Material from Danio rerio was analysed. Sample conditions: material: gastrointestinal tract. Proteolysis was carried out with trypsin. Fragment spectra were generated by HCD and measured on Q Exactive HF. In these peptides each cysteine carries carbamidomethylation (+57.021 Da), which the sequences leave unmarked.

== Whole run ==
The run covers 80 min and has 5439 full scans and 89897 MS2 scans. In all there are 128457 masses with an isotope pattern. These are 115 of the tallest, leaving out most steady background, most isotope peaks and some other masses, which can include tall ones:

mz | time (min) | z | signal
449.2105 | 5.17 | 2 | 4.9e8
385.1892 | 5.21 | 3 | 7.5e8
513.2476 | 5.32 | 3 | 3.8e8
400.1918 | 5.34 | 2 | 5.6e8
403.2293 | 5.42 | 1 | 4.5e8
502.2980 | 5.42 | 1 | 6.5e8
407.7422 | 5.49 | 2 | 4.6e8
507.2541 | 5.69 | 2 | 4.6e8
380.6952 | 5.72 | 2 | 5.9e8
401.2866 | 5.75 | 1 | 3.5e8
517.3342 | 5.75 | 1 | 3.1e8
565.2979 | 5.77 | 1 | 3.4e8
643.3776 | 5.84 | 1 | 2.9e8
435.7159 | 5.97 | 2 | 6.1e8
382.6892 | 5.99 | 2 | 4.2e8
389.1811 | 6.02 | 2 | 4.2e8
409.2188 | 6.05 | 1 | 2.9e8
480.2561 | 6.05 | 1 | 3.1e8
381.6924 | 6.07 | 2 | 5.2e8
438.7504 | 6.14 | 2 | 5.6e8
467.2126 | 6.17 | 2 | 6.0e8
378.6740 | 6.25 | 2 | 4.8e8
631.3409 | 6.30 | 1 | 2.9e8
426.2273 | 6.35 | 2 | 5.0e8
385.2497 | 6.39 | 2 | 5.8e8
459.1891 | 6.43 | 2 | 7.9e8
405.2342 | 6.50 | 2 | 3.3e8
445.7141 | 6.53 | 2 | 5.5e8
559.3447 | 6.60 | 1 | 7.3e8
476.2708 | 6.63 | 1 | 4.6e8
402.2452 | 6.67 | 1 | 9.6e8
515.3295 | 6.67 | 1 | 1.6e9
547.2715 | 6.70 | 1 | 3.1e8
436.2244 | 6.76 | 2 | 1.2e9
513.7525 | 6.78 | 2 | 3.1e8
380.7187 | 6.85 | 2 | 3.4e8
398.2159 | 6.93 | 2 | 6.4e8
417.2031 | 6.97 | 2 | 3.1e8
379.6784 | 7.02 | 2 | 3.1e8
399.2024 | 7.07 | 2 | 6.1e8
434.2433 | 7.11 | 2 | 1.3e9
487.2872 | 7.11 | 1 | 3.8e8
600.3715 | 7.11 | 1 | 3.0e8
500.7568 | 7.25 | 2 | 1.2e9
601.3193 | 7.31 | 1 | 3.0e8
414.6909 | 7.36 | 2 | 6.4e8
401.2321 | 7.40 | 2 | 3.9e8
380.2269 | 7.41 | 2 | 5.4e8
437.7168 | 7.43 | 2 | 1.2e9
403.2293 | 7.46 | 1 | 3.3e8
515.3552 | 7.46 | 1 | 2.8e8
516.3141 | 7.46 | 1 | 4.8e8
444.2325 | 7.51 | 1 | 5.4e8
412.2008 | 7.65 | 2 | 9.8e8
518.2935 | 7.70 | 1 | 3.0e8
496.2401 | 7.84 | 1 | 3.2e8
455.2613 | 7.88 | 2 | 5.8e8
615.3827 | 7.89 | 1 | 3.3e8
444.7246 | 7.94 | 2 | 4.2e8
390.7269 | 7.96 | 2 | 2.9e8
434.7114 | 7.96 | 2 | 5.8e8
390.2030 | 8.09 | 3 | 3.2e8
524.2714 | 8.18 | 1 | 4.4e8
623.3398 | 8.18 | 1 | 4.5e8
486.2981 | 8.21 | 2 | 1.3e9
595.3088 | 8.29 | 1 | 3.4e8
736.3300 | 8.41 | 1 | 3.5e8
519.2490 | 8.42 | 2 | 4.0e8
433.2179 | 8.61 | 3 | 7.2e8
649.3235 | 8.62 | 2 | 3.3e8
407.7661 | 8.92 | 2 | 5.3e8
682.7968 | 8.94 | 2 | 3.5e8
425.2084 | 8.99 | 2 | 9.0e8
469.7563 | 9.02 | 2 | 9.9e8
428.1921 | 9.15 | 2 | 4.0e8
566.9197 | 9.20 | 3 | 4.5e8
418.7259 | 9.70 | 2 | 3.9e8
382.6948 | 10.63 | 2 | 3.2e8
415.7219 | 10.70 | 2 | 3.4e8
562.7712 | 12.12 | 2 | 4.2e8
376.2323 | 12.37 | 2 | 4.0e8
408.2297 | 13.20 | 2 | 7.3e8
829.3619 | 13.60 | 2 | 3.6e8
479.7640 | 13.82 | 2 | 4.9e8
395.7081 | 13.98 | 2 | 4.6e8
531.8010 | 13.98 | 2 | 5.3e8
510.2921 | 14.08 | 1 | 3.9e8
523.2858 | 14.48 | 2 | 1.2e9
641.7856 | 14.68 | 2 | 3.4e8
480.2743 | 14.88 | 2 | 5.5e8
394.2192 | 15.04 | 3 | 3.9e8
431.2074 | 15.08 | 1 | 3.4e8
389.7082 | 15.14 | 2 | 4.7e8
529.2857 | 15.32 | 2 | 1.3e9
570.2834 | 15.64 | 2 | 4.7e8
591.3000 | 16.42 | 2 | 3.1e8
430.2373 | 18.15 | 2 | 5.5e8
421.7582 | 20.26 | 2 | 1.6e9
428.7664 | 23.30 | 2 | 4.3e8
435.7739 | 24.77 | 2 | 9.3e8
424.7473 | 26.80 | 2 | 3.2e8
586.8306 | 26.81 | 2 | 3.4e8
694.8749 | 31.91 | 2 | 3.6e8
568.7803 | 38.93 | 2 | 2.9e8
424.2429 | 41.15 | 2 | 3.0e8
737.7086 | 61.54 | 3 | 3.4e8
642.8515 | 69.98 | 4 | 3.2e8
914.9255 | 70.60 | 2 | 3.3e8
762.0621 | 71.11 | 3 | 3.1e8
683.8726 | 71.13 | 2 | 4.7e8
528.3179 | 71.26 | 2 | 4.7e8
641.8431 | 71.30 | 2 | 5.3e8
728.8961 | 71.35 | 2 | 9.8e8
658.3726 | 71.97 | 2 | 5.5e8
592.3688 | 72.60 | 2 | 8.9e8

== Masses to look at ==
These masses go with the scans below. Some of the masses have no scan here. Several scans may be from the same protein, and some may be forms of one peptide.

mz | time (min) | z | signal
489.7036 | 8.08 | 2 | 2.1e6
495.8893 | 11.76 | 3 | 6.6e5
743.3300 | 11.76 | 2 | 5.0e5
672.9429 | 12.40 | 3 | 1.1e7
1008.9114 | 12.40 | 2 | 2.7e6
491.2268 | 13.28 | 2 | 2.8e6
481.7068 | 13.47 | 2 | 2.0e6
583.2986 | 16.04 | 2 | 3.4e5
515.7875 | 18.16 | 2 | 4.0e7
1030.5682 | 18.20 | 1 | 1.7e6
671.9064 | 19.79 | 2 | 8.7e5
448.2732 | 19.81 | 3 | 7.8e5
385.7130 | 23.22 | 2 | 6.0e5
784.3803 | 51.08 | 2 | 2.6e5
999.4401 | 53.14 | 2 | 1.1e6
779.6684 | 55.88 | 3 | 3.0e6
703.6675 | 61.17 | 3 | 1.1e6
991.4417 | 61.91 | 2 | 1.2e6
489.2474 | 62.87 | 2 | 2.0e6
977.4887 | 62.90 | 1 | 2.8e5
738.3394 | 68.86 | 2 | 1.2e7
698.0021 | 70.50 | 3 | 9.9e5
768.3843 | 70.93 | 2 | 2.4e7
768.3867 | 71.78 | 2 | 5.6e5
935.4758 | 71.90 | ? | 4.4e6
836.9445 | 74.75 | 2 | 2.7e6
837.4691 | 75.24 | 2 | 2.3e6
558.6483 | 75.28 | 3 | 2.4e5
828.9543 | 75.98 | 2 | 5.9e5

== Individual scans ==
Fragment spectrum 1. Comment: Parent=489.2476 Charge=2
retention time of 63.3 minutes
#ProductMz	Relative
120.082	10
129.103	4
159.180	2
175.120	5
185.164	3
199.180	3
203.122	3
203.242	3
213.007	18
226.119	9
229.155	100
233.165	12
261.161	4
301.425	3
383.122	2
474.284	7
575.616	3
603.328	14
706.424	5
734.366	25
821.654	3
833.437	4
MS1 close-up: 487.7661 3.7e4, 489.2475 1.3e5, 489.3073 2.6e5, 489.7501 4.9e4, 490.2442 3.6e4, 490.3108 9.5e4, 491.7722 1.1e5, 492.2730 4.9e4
Peak identities: y1 +R = 175.12; y3 +WL = 474.28; y4 +E = 603.33; y5 +M = 734.37; y6 +V = 833.44; b3-H2O = 226.12
What it could be: {"GSVMEWLR": "secure"}
Protein: Phospholipase B-like 2 isoform X1 (plbd2, A0AC58GCU0)

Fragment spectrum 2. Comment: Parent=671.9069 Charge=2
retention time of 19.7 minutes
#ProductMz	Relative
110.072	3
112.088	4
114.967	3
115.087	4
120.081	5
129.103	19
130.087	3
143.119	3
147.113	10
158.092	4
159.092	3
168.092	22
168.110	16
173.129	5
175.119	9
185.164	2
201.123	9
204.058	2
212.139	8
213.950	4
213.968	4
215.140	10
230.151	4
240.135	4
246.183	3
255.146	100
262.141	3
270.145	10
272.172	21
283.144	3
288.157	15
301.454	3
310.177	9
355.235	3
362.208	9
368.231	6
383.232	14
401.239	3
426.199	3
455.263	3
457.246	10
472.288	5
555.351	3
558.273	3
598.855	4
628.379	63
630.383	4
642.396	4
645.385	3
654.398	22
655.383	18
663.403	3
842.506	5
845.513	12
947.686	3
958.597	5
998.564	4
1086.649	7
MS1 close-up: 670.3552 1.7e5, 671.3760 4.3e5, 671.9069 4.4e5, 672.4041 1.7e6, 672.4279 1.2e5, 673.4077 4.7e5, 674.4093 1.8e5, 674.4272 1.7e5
Peak identities: y1 +K = 147.11; y2 +V = 246.18; y6 = 645.39; y8 +SL = 845.51; y9 +I = 958.60; y10 +Q = 1086.65; b9 = 998.56; b11²⁺ +VV = 598.86; y1-H2O = 129.10; y1-NH3 = 130.09; y6-NH3 = 628.38; b2-NH3 = 240.14; prec-NH3²⁺ = 663.40
What it could be: {"KQQISLATQVVK": "secure"}
Protein: T-complex protein 1 subunit epsilon (cct5, Q6NVI6)

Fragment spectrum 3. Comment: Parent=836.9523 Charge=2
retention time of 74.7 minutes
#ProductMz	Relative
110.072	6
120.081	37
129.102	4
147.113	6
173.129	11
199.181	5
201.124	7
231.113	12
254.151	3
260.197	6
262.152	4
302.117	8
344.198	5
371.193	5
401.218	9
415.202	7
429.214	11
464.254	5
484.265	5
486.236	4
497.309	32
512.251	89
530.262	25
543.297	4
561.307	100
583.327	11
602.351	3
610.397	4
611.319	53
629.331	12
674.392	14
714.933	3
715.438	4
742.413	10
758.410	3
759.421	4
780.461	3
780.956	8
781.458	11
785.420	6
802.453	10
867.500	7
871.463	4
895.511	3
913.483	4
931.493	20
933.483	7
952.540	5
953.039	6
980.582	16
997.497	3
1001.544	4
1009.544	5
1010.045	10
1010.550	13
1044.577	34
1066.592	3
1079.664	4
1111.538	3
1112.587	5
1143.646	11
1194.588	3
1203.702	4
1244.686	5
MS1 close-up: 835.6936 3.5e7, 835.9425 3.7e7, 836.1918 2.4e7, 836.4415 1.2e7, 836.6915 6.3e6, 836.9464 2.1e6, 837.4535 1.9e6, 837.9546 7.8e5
Peak identities: y1 +K = 147.11; y2 +I = 260.20; y4 +GM(ox) = 464.25; y5 +P = 561.31; y6 +I = 674.39; y7 +Q = 802.45; y8 +E = 931.49; y9 +L = 1044.58; y10 +V = 1143.65; y11 +T = 1244.69; b4 = 429.21; b5 +T = 530.26; b6 +V = 629.33; b7 +L = 742.41; b8 +E = 871.46; y1-H2O = 129.10; y5-CH4SO = 497.31; y6-CH4SO = 610.40; y7-NH3 = 785.42; y8-CH4SO = 867.50; y8-H2O = 913.48; y9-CH4SO = 980.58; b5-H2O = 512.25; b6-H2O = 611.32; a3 = 254.15; a4 = 401.22; internal-TV-CO = 173.13; internal-TV = 201.12; internal-PGM(ox) = 302.12; internal-LEQ = 371.19; internal-IPGM(ox) = 415.20; Imm-F = 120.08
What it could be: {"(pyro)-QGLFTVLEQIPGM(ox)IK": "secure"}
Protein: Phospholipase B-like 2 isoform X1 (plbd2, A0AC58GCU0)

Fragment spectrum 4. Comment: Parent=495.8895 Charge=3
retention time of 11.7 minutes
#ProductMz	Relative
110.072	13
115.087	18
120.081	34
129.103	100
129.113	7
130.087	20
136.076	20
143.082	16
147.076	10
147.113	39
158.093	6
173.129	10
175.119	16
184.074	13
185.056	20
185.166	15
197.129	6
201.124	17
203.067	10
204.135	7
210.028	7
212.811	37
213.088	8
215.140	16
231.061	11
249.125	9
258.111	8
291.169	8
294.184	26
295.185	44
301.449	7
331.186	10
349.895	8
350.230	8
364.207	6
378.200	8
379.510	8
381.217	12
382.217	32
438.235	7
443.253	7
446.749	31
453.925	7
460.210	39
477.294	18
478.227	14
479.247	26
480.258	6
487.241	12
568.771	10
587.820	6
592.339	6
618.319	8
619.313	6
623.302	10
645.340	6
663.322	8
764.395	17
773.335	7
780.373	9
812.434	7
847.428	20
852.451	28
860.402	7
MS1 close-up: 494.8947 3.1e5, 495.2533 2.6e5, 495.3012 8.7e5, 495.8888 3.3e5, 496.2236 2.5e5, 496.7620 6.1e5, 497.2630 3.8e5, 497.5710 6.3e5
Peak identities: y1 +K = 147.11; y2 +G = 204.14; y3 +S = 291.17; y4 +S = 378.20; y5 +T = 479.25; y6 +I = 592.34; y8 +PY = 852.45; b2 +DD = 231.06; y1-H2O = 129.10; y1-NH3 = 130.09; a2 = 203.07; Imm-Y = 136.08
What it could be: {"DDDCKPYITSSGK": "secure"}
Protein: Protein shisa-5 (shisa10.1, Q1LXB2)

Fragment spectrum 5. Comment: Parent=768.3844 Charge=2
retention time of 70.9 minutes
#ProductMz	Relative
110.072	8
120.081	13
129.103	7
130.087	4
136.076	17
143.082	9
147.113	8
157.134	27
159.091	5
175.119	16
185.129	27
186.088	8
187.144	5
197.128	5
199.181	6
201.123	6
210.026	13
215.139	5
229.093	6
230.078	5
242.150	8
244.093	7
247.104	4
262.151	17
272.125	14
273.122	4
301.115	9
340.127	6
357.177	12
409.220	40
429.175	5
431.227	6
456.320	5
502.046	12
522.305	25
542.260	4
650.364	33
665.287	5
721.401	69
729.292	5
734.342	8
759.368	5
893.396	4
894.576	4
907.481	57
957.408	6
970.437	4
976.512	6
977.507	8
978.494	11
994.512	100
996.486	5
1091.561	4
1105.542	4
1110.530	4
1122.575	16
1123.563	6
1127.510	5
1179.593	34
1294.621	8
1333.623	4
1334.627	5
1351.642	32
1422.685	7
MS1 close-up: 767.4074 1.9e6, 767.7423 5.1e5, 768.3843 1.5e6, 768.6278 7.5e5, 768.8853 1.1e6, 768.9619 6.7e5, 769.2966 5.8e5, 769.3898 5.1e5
Peak identities: y1 +R = 175.12; y2 +S = 262.15; y3 +F = 409.22; y4 +I = 522.31; y5 +Q = 650.36; y6 +A = 721.40; y7 +W = 907.48; y8 +S = 994.51; y9 +Q = 1122.58; y10 +G = 1179.59; y11 +D = 1294.62; y12 +G = 1351.64; y13 +A = 1422.69; b2 +LA = 185.13; b3 +G = 242.15; b4 +D = 357.18; b6 +GQ = 542.26; y8-H2O = 976.51; y9-NH3 = 1105.54; y12-H2O = 1333.62; y12-NH3 = 1334.63; b11-NH3 = 1110.53; a2 = 157.13; internal-GQ = 186.09; internal-GDG = 230.08; internal-AGD = 244.09; internal-GQS = 273.12; internal-DGQ = 301.12; Imm-F = 120.08; Imm-W = 159.09
What it could be: {"LAGDGQSWAQIFSR": "secure"}
Protein: Phospholipase B-like 2 isoform X1 (plbd2, A0AC58GCU0)

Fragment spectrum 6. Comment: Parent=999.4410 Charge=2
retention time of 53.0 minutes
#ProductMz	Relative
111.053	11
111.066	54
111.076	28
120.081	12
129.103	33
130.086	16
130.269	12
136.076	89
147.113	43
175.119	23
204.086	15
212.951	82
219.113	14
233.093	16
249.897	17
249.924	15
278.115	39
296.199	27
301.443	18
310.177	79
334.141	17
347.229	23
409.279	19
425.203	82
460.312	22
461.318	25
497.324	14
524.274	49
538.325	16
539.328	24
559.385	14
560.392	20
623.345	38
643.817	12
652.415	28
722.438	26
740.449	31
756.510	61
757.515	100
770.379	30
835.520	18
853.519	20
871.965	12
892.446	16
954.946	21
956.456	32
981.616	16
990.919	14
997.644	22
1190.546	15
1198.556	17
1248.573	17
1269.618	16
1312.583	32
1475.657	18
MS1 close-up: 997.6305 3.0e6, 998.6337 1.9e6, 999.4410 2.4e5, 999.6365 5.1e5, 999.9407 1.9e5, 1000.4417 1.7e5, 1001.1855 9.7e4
Peak identities: y1 +K = 147.11; y2 +Y = 310.18; y3 +D = 425.20; y4 +V = 524.27; y5 +V = 623.35; y6 +M(ox) = 770.38; y7 +W = 956.46; y9 +NQ = 1198.56; y11 +YN = 1475.66; b2 +YN = 278.12; y1-H2O = 129.10; y1-NH3 = 130.09; prec-NH3²⁺ = 990.92; Imm-Y = 136.08
What it could be: {"YNSGTYNNQWM(ox)VVDYK": "secure"}
Protein: Phospholipase B-like 2 isoform X1 (plbd2, A0AC58GCU0)

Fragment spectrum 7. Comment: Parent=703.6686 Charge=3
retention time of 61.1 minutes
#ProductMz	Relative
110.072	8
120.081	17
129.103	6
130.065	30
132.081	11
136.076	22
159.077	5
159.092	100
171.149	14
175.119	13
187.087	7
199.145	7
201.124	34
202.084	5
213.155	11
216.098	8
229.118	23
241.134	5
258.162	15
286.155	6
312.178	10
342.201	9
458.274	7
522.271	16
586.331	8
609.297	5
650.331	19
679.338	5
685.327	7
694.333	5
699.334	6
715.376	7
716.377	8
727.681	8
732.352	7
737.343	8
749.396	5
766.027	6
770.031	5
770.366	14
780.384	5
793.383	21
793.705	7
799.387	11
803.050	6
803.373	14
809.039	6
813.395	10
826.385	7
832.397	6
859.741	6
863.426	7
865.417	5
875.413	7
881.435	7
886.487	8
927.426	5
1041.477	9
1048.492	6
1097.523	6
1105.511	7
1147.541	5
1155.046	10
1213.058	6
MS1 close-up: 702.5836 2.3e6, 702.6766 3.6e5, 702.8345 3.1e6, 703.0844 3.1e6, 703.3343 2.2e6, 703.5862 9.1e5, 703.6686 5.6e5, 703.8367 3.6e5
Peak identities: y1 +R = 175.12; y4 +SM(ox)L = 522.27; y5 +Q = 650.33; y6 +Y = 813.40; y7 +N = 927.43; y8 +N = 1041.48; b2 +DL = 229.12; b3 +L = 342.20; b7 = 780.38; b8 +T = 881.44; y4-CH4SO = 458.27; y5-CH4SO = 586.33; y6-CH4SO = 749.40; b8-H2O = 863.43; a2 = 201.12; internal-QS = 216.10; Imm-H = 110.07; Imm-Y = 136.08; Imm-W = 159.09
What it could be: {"DLLVSHDTWNNYQSM(ox)LR via the M+1 peak": "secure"}
Protein: Phospholipase B-like 2 isoform X1 (plbd2, A0AC58GCU0)

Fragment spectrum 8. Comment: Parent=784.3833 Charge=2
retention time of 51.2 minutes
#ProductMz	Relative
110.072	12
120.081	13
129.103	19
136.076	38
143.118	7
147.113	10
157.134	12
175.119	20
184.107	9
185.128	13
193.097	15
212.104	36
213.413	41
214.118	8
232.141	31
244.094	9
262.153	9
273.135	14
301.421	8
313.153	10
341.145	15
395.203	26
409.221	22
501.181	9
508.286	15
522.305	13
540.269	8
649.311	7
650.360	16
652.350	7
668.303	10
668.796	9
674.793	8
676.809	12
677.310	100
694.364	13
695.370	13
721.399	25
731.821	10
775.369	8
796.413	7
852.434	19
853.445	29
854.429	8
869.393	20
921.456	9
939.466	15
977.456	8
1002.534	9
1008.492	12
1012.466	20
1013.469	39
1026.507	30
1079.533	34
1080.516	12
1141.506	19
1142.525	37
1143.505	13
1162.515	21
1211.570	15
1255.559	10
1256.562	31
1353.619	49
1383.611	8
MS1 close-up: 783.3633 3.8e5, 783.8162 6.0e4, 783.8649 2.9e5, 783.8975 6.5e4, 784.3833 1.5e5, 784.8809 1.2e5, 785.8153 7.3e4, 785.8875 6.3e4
Compared with scan 5, this peptide measures about 32.00 Da heavier. Shared peaks include scan 5's b2, y1, y2, y3, y4, y5 and y6. Moved by the same mass: that scan's y7 to 939.47, y8 to 1026.51, y10 to 1211.57, y12 to 1383.61.
Peak identities: y1 +R = 175.12; y2 +S = 262.15; y3 +F = 409.22; y4 +I = 522.31; y5 +Q = 650.36; y6 +A = 721.40; y7 +W(diox) = 939.47; y8 +S = 1026.51; y10 +GQ = 1211.57; y12 +GD = 1383.61; b2 +LA = 185.13; y7-H2O = 921.46; y8-H2O = 1008.49; b11-H2O = 1141.51; b11-NH3 = 1142.53; a2 = 157.13; prec-H2O²⁺ = 775.37; internal-AGD = 244.09; Imm-F = 120.08
What it could be: {"LAGDGQSW(diox)AQIFSR": "probable"}
Protein: Phospholipase B-like 2 isoform X1 (plbd2, A0AC58GCU0)

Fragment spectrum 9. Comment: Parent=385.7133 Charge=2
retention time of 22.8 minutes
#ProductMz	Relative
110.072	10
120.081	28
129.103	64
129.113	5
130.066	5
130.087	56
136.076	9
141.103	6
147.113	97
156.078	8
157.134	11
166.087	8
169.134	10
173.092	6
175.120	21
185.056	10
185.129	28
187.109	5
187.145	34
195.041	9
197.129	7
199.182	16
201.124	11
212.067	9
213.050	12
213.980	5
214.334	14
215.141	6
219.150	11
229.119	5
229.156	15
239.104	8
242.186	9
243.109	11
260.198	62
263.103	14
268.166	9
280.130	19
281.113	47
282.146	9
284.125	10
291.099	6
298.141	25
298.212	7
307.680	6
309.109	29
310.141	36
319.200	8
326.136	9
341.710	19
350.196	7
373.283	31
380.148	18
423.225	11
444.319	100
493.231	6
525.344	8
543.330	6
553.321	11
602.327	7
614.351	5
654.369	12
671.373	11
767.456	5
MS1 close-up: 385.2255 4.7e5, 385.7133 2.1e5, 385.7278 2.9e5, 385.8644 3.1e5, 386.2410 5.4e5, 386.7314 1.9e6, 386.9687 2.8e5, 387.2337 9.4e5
Peak identities: no ion series assigned
What it could be: unidentified

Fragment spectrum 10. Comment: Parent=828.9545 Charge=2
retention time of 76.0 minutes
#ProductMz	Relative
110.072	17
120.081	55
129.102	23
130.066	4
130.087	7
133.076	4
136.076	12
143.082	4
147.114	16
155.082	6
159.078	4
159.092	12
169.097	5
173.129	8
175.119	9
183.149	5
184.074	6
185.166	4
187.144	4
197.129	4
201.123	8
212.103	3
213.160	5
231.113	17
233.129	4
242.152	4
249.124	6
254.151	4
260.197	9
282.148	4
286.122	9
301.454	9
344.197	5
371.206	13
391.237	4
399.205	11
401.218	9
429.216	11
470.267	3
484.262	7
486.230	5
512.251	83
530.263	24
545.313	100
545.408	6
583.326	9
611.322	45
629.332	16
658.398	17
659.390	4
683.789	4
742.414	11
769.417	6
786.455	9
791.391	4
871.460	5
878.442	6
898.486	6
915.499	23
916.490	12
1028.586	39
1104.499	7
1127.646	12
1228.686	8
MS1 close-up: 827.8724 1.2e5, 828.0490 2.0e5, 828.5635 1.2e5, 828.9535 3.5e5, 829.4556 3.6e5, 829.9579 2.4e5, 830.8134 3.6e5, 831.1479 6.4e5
Against scan 3, this peptide measures about 16.00 Da lighter. The peaks in common include scan 3's b4, b5, b6, b7, b8, y1 and y2. Moved by the same mass: scan 3's y5 to 545.31, y6 to 658.40, y7 to 786.46, y8 to 915.50, y9 to 1028.59.
Peak identities: y1 +K = 147.11; y2 +I = 260.20; y3 +M = 391.24; y5 +PG = 545.31; y6 +I = 658.40; y7 +Q = 786.46; y8 +E = 915.50; y9 +L = 1028.59; y10 +V = 1127.65; y11 +T = 1228.69; b3 +(pyro)-QGL = 282.15; b4 +F = 429.22; b5 +T = 530.26; b6 +V = 629.33; b7 +L = 742.41; b8 +E = 871.46; y1-H2O = 129.10; y1-NH3 = 130.09; y8-NH3 = 898.49; b5-H2O = 512.25; b6-H2O = 611.32; a3 = 254.15; a4 = 401.22; internal-PG = 155.08; internal-TV-CO = 173.13; internal-VL-CO = 185.17; internal-TV = 201.12; internal-VL = 213.16; internal-FT-H2O = 231.11; internal-QI = 242.15; internal-FT = 249.12; internal-PGM = 286.12; internal-IPGM = 399.21; Imm-F = 120.08
What it could be: {"(pyro)-QGLFTVLEQIPGMIK": "secure"}
Protein: Phospholipase B-like 2 isoform X1 (plbd2, A0AC58GCU0)

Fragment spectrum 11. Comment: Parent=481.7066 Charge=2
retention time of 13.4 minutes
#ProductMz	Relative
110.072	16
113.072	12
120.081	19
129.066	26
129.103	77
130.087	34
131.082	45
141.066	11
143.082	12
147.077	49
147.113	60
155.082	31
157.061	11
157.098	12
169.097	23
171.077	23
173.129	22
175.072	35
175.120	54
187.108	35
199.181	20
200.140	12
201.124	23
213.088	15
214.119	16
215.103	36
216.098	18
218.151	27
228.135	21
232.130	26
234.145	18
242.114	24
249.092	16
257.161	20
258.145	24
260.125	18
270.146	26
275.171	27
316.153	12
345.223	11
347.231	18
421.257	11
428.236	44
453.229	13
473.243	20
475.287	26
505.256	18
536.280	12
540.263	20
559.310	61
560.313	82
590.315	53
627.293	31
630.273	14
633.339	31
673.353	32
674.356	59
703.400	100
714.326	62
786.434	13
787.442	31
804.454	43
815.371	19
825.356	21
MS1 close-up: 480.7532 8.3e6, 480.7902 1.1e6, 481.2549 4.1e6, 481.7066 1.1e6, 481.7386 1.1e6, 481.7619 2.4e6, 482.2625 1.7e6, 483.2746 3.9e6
Peak identities: y1 +R = 175.12; y3 +MF = 453.23; y4 +S = 540.26; y5 +S = 627.29; y6 +S = 714.33; y7 +T = 815.37; b2 +M(ox)T = 249.09; Imm-F = 120.08
What it could be: {"M(ox)TSSSMFR": "probable"}
Protein: Phospholipase B-like 2 isoform X1 (plbd2, A0AC58GCU0)

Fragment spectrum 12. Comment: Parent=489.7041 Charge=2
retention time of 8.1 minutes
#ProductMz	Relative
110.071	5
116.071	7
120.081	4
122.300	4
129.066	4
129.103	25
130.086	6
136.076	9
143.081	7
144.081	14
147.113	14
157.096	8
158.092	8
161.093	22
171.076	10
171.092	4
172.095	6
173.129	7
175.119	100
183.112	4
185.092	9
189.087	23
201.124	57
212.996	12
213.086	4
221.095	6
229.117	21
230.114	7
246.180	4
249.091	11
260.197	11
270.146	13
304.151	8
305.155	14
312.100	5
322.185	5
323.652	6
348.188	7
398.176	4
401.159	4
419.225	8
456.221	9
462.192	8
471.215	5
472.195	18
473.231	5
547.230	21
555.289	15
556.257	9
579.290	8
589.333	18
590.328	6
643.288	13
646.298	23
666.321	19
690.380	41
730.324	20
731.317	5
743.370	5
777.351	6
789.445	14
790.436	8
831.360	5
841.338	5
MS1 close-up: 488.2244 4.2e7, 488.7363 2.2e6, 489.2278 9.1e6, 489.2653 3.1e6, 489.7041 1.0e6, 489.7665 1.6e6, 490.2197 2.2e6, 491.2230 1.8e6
Compared with scan 11, this peptide measures about 16.00 Da heavier. Recurring here: that scan's b2 and y1. Shifted by that mass: scan 11's y4 to 556.26, y5 to 643.29, y6 to 730.32.
Peak identities: y1 +R = 175.12; y2 +F = 322.19; y4 +SM(ox) = 556.26; y5 +S = 643.29; y6 +S = 730.32; b2 +M(ox)T = 249.09; y1-NH3 = 158.09; y5-CH4SO = 579.29; y6-CH4SO = 666.32; b2-CH4SO = 185.09; a2 = 221.10; Imm-F = 120.08
What it could be: {"M(ox)TSSSM(ox)FR": "secure"}
Protein: Phospholipase B-like 2 isoform X1 (plbd2, A0AC58GCU0)
Probable co-eluting peptide: TSVTVAANSK (2+, m/z 489.27): y1 = 147.11; b2 = 189.09; y3 = 348.19; y4 = 419.23; y6 = 589.33; y7 = 690.38; y8 = 789.45

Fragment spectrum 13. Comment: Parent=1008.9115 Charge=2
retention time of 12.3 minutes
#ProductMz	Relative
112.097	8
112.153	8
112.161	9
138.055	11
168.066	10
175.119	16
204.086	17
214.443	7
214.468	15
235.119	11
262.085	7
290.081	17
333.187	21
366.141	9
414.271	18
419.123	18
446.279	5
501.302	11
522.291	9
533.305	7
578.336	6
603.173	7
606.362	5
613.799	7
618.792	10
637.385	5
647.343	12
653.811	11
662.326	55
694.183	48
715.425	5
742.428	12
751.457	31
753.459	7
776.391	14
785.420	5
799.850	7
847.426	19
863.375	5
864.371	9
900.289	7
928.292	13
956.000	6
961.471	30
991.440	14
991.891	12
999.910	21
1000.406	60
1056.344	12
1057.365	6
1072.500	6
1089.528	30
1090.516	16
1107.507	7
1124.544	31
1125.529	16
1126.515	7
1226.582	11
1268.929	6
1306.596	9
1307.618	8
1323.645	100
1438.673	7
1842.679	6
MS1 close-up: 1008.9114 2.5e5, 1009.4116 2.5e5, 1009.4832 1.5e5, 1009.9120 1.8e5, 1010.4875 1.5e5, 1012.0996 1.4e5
Peak identities: y1 +R = 175.12; y3 +SA = 333.19; y4 +I = 446.28; y5 +S = 533.31; y6 +N = 647.34; y7 +E = 776.39; y8 +A = 847.43; y9 +N = 961.47; y10 +Q = 1089.53; y11 +H = 1226.58; y11²⁺ = 613.80; y12 +P = 1323.65; y12²⁺ = 662.33; y13 +D = 1438.67; y14²⁺ +C = 799.85; y15²⁺ +E = 864.37; b2 +CE = 290.08; b3 +E = 419.12; b5 +CD = 694.18; b7 +PH = 928.29; b8 +Q = 1056.34; b16 = 1842.68; y10-NH3 = 1072.50; y12-NH3 = 1306.60; y12-NH3²⁺ = 653.81; a2 = 262.09; prec-H2O²⁺ = 999.91; prec-NH3²⁺ = 1000.41; internal-PH = 235.12
What it could be: {"CEECDPHQNAENSISAR": "secure"}
Protein: Phospholipase B-like 2 isoform X1 (plbd2, A0AC58GCU0)

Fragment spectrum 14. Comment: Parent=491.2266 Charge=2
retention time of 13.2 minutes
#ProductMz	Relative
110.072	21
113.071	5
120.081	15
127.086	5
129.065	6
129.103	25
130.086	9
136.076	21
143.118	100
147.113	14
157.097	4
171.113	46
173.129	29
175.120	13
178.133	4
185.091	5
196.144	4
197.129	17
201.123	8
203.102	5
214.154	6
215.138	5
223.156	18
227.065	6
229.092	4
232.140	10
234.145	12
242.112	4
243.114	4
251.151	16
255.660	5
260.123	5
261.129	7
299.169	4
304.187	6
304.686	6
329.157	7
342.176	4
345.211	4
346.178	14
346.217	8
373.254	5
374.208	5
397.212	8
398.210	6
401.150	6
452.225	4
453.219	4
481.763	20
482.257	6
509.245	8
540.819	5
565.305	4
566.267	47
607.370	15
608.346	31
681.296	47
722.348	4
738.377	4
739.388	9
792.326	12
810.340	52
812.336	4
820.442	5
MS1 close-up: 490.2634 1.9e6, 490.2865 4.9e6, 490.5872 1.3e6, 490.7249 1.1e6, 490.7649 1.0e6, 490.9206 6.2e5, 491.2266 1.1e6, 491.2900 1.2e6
Peak identities: y1 +R = 175.12; y2 +G = 232.14; y3 +N = 346.18; y4 +Y = 509.25; y5 +G = 566.27; y6 +D = 681.30; y7 +E = 810.34; b2 +GL = 171.11; y3-NH3 = 329.16; y7-H2O = 792.33; a2 = 143.12; Imm-Y = 136.08
What it could be: {"GLEDGYNGR via the M+1 peak": "secure"}
Protein: Phospholipase B-like 2 isoform X1 (plbd2, A0AC58GCU0)

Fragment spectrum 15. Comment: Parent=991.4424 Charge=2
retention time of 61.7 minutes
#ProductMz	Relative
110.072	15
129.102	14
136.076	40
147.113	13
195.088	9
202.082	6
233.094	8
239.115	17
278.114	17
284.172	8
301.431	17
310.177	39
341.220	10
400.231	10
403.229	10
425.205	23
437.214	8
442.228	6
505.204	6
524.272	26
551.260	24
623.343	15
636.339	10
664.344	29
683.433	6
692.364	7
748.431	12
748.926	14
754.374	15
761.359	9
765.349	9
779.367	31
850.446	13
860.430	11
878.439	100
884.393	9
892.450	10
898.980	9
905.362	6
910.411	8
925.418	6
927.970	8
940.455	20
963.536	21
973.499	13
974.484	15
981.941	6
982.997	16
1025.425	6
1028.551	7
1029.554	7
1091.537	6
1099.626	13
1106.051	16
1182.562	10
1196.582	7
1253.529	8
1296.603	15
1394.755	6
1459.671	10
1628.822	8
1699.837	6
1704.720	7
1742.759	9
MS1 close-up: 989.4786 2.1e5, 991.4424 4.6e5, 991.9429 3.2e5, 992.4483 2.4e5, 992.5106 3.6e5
Against scan 6, the neutral mass is about 16.00 Da lighter. Recurring here: that scan's b2, y1, y2, y3, y4 and y5. Moved by the same mass: scan 6's y7 to 940.46, y9 to 1182.56, y11 to 1459.67.
Peak identities: y1 +K = 147.11; y2 +Y = 310.18; y3 +D = 425.21; y4 +V = 524.27; y5 +V = 623.34; y7 +WM = 940.46; y9 +NQ = 1182.56; y10 +N = 1296.60; y11 +Y = 1459.67; b2 +YN = 278.11; y1-H2O = 129.10; b5-H2O = 505.20; Imm-Y = 136.08
What it could be: {"YNSGTYNNQWMVVDYK": "secure"}
Protein: Phospholipase B-like 2 isoform X1 (plbd2, A0AC58GCU0)

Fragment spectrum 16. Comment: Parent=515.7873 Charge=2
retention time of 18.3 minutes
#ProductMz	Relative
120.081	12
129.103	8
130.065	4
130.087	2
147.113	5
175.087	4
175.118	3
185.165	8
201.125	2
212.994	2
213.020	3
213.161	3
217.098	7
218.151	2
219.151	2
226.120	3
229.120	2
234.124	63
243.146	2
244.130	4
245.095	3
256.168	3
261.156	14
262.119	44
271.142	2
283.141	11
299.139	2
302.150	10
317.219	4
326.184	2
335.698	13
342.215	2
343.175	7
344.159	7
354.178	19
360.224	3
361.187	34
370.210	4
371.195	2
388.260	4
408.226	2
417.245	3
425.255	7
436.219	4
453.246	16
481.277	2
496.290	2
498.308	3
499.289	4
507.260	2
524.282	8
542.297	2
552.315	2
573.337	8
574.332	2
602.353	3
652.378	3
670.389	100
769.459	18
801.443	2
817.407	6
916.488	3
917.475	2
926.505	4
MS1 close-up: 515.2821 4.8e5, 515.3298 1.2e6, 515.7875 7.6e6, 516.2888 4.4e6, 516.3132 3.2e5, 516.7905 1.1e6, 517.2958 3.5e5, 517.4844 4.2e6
Peak identities: y1 +K = 147.11; y2 +A = 218.15; y3 +V = 317.22; y4 +A = 388.26; y6 +GQ = 573.34; y7 +P = 670.39; y7²⁺ = 335.70; y8 +V = 769.46; b2 +NF = 262.12; b3 +V = 361.19; y1-H2O = 129.10; y1-NH3 = 130.09; y2-NH3 = 201.13; y5-NH3 = 499.29; b2-NH3 = 245.10; b3-H2O = 343.18; b3-NH3 = 344.16; a2 = 234.12; internal-PGQ = 283.14; internal-PGQA = 354.18; internal-QAVA = 370.21; internal-PGQAV = 453.25; internal-PGQAVA = 524.28; Imm-F = 120.08
What it could be: {"NFVPGQAVAK": "secure"}
Protein: Phospholipase B-like 2 isoform X1 (plbd2, A0AC58GCU0)

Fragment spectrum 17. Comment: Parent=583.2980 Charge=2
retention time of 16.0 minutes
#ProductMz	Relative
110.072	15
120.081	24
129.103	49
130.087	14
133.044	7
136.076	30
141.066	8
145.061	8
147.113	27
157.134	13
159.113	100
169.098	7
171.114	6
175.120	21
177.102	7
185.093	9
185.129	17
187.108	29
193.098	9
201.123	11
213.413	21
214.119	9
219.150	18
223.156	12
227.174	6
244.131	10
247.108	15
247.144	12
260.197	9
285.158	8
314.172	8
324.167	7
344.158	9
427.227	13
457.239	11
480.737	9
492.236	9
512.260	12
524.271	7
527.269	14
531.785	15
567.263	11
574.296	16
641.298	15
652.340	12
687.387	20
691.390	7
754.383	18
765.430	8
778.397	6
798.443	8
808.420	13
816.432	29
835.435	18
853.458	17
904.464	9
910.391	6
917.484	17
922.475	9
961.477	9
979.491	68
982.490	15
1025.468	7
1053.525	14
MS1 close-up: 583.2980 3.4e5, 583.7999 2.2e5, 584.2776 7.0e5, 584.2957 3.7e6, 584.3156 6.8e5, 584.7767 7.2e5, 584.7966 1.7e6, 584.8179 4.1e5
Peak identities: y1 +K = 147.11; y2 +I = 260.20; y6 = 691.39; y8 +GS = 835.44; y9 +S = 922.48; y10 +G = 979.49; b2 +SV = 187.11; b3 +G = 244.13; y1-H2O = 129.10; y1-NH3 = 130.09; y9-H2O = 904.46; y10-H2O = 961.48; b2-H2O = 169.10; a2 = 159.11; prec-H2O²⁺ = 574.30; Imm-C(cam) = 133.04
What it could be: {"SVGSGSCSALIK": "secure"}
Protein: Phospholipase B-like 2 isoform X1 (plbd2, A0AC58GCU0)
Probable co-eluting peptide: IAEVLEHAER (2+, m/z 583.81): y1 = 175.12; b2 = 185.13; b3 = 314.17; y4 = 512.26; y5 = 641.30; y6 = 754.38; y7 = 853.46

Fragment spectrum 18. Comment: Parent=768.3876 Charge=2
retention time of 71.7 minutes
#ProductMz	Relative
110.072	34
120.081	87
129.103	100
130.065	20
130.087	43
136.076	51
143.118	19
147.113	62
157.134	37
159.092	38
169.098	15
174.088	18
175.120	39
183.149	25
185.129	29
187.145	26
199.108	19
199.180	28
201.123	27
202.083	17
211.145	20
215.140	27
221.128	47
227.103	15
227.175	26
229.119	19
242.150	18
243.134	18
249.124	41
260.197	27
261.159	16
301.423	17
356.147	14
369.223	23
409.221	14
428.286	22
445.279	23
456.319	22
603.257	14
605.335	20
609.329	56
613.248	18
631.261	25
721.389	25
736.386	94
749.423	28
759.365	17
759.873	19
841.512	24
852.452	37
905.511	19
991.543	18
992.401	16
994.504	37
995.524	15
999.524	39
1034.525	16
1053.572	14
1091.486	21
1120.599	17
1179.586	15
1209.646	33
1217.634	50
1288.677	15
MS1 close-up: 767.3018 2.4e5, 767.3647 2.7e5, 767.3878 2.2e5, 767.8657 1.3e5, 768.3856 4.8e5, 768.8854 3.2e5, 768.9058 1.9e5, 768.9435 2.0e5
The same precursor as scan 5. Shared peaks include that scan's b2, b3, y1, y3, y6, y8 and y10.
Peak identities: y1 +R = 175.12; y3 +FS = 409.22; y6 +AQI = 721.39; y8 +SW = 994.50; y10 +GQ = 1179.59; b2 +LA = 185.13; b3 +G = 242.15; a2 = 157.13; prec-H2O²⁺ = 759.37; prec-NH3²⁺ = 759.87; Imm-F = 120.08; Imm-W = 159.09
What it could be: {"LAGDGQSWAQIFSR": "secure"}
Protein: Phospholipase B-like 2 isoform X1 (plbd2, A0AC58GCU0)

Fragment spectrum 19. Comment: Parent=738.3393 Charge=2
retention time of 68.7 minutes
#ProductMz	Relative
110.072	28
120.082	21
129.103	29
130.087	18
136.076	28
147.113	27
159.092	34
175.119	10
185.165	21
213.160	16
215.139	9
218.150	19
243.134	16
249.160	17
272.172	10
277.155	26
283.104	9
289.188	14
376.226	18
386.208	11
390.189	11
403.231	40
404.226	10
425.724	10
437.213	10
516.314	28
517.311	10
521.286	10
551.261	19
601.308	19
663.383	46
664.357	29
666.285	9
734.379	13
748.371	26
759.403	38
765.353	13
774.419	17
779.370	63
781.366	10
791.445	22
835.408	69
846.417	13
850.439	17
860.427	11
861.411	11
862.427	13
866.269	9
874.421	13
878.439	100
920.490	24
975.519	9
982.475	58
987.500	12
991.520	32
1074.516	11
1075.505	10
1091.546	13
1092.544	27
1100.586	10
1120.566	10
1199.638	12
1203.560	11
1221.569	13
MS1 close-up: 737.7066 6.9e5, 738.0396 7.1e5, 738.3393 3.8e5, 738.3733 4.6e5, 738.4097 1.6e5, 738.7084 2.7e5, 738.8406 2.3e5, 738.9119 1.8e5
Peak identities: y1 +R = 175.12; y2 +P = 272.17; y5 +SQN = 601.31; y6 +F = 748.37; y7 +S = 835.41; y8 +F = 982.48; Imm-F = 120.08; Imm-Y = 136.08; Imm-W = 159.09
What it could be: {"YGSWFSFSQNPR": "secure"}
Protein: Phospholipase B-like 2 isoform X1 (plbd2, A0AC58GCU0)
Probable co-eluting peptide: LGEHNIDVLEGNEQFINAAK (3+, m/z 737.71): y1 = 147.11; y2 = 218.15; y3 = 289.19; y4 = 403.23; b4 = 437.21; y5 = 516.31; b5 = 551.26; y6 = 663.38; b7 = 779.37; y7 = 791.45; b8 = 878.44; y8 = 920.49; b9 = 991.52; y10 = 1091.55; b10 = 1120.57

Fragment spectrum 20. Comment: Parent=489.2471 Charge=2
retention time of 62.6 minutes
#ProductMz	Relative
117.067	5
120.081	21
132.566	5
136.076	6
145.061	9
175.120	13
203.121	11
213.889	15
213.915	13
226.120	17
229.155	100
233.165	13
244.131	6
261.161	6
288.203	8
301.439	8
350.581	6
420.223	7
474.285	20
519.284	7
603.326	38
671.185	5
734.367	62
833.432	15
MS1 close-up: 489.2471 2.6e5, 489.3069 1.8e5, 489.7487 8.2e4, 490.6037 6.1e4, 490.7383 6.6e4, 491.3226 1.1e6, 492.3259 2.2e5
The same precursor as scan 1. Recurring here: that scan's y1, y3, y4, y5 and y6.
Peak identities: y1 +R = 175.12; y2 +L = 288.20; y3 +W = 474.29; y4 +E = 603.33; y5 +M = 734.37; y6 +V = 833.43; b2 +GS = 145.06; b3 +V = 244.13; b3-H2O = 226.12; a2 = 117.07
What it could be: {"GSVMEWLR": "secure"}
Protein: Phospholipase B-like 2 isoform X1 (plbd2, A0AC58GCU0)

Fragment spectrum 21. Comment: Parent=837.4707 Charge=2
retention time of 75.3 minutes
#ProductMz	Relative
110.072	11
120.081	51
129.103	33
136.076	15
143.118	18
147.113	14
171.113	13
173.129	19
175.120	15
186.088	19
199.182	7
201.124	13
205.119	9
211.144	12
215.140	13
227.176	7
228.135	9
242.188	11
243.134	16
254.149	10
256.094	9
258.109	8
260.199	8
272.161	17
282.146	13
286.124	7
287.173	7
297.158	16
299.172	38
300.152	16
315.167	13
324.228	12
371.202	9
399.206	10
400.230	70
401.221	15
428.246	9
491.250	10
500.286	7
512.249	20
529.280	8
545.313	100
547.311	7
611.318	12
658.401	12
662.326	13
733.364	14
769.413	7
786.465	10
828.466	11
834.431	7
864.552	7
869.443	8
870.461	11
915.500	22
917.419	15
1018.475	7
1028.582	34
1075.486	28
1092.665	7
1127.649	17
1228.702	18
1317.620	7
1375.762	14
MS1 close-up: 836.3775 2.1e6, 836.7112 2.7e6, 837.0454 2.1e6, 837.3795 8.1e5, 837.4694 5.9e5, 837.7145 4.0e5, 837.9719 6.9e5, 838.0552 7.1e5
Compared with scan 10, this peptide measures about 17.03 Da heavier. Shared peaks include that scan's y2, y5, y6, y7, y8, y9, y10 and y11. Shifted by that mass: scan 10's b3 to 299.17.
Peak identities: y1 +K = 147.11; y2 +I = 260.20; y5 +PGM = 545.31; y6 +I = 658.40; y7 +Q = 786.47; y8 +E = 915.50; y9 +L = 1028.58; y10 +V = 1127.65; y11 +T = 1228.70; y12 +F = 1375.76; b2 +QG = 186.09; b3 +L = 299.17; y1-H2O = 129.10; y2-H2O = 242.19; b3-NH3 = 282.15; b5-H2O = 529.28; prec-H2O²⁺ = 828.47; internal-PGM = 286.12; internal-IPGM = 399.21; Imm-F = 120.08
What it could be: {"QGLFTVLEQIPGMIK": "secure"}
Protein: Phospholipase B-like 2 isoform X1 (plbd2, A0AC58GCU0)

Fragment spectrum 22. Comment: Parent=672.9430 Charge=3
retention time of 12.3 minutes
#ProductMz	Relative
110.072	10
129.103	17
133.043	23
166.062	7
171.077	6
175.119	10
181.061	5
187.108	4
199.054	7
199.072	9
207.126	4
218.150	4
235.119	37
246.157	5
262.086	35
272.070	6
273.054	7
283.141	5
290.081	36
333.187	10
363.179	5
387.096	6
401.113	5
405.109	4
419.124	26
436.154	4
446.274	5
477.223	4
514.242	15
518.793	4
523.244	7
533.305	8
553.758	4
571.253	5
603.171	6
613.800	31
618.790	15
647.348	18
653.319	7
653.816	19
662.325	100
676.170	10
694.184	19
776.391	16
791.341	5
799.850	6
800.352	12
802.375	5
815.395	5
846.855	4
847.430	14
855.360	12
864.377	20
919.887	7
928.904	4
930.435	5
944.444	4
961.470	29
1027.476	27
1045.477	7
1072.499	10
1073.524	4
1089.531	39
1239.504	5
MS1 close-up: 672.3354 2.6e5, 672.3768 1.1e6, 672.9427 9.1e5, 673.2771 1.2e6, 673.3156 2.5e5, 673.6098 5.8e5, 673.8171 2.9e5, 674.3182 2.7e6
Same neutral mass as scan 13, at another charge and at about the same time. Shared peaks include scan 13's y7, y8, y9, y10, y11²⁺, y12²⁺, y14²⁺ and y15²⁺.
Peak identities: y1 +R = 175.12; y2 +A = 246.16; y3 +S = 333.19; y4 +I = 446.27; y5 +S = 533.31; y6 +N = 647.35; y7 +E = 776.39; y8 +A = 847.43; y9 +N = 961.47; y10 +Q = 1089.53; y11²⁺ +H = 613.80; y12²⁺ +P = 662.33; y14²⁺ +CD = 799.85; y15²⁺ +E = 864.38; y16²⁺ +E = 928.90; b2 +CE = 290.08; b3 +E = 419.12; b5 +CD = 694.18; y9-NH3 = 944.44; y10-NH3 = 1072.50; y12-H2O²⁺ = 653.32; y12-NH3²⁺ = 653.82; y14-NH3²⁺ = 791.34; y16-H2O²⁺ = 919.89; b2-H2O = 272.07; b3-H2O = 401.11; b5-H2O = 676.17; a1 = 133.04; a2 = 262.09; internal-PH-CO = 207.13; internal-PH = 235.12; internal-PHQ = 363.18; internal-ECD-H2O = 387.10; internal-ECD = 405.11; internal-PHQN = 477.22; Imm-H = 110.07; y14²⁺ 13C = 800.35
What it could be: {"CEECDPHQNAENSISAR": "secure"}
Protein: Phospholipase B-like 2 isoform X1 (plbd2, A0AC58GCU0)

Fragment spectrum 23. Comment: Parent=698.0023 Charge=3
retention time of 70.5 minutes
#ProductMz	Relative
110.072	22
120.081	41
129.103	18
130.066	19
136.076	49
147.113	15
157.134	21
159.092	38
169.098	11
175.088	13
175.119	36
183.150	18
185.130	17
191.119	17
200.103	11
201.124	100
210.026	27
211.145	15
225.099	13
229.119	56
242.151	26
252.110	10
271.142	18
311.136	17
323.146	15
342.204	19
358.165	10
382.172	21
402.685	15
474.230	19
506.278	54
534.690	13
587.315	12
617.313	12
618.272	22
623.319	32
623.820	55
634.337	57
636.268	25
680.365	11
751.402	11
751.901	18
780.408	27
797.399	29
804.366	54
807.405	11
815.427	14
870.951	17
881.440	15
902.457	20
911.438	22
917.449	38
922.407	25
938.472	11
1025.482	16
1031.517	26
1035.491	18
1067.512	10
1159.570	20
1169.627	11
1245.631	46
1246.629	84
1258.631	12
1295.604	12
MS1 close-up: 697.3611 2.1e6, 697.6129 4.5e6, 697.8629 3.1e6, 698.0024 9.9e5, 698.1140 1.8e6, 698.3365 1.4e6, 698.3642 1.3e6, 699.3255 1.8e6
Peak identities: y1 +R = 175.12; y4 +SML = 506.28; y5 +Q = 634.34; y6 +Y = 797.40; y7 +N = 911.44; y8 +N = 1025.48; b2 +DL = 229.12; b3 +L = 342.20; b8 = 881.44; b9 +W = 1067.51; b11 +NN = 1295.60; y5-NH3 = 617.31; a2 = 201.12; Imm-H = 110.07; Imm-Y = 136.08; Imm-W = 159.09
What it could be: {"DLLVSHDTWNNYQSMLR": "secure"}
Protein: Phospholipase B-like 2 isoform X1 (plbd2, A0AC58GCU0)

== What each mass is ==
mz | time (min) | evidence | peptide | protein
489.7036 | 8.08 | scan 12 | M(ox)TSSSM(ox)FR | plbd2
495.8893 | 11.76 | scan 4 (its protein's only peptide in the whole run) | DDDCKPYITSSGK | shisa10.1 (rests on one peptide)
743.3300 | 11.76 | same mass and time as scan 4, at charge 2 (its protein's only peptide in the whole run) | DDDCKPYITSSGK | shisa10.1 (rests on one peptide)
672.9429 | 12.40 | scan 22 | CEECDPHQNAENSISAR | plbd2
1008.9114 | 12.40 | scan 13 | CEECDPHQNAENSISAR | plbd2
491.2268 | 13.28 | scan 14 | GLEDGYNGR via the M+1 peak | plbd2
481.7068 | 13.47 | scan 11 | M(ox)TSSSMFR | plbd2
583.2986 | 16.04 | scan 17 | SVGSGSCSALIK | plbd2
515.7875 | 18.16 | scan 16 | NFVPGQAVAK | plbd2
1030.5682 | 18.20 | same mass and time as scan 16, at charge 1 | NFVPGQAVAK | plbd2
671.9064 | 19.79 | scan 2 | KQQISLATQVVK | cct5
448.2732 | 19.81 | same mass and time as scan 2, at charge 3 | KQQISLATQVVK | cct5
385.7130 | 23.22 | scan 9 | no label | -
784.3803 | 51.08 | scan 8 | LAGDGQSW(diox)AQIFSR | plbd2
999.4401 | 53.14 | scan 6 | YNSGTYNNQWM(ox)VVDYK | plbd2
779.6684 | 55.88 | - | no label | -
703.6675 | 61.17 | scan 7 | DLLVSHDTWNNYQSM(ox)LR via the M+1 peak | plbd2
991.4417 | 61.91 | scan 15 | YNSGTYNNQWMVVDYK | plbd2
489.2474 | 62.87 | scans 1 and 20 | GSVMEWLR | plbd2
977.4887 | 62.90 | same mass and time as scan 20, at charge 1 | GSVMEWLR | plbd2
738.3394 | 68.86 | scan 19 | YGSWFSFSQNPR | plbd2
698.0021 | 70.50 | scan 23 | DLLVSHDTWNNYQSMLR | plbd2
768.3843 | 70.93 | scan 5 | LAGDGQSWAQIFSR | plbd2
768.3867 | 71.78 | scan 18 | LAGDGQSWAQIFSR | plbd2
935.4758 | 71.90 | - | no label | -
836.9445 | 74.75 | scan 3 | (pyro)-QGLFTVLEQIPGM(ox)IK | plbd2
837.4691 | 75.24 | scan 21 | QGLFTVLEQIPGMIK | plbd2
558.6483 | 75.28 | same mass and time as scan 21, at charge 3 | QGLFTVLEQIPGMIK | plbd2
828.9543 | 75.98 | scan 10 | (pyro)-QGLFTVLEQIPGMIK | plbd2

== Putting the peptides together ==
- Scans 1, 3, 5, 6, 7, 8, 10, 11, 12, 13, 14, 15, 16, 17, 18, 19, 20, 21, 22 and 23: 11 peptides of Phospholipase B-like 2 isoform X1 (plbd2, A0AC58GCU0). These scans cover residues 126-134, 173-184, 191-207, 275-282, 289-343, 381-392, 426-442 and 469-476 of its 524 residues.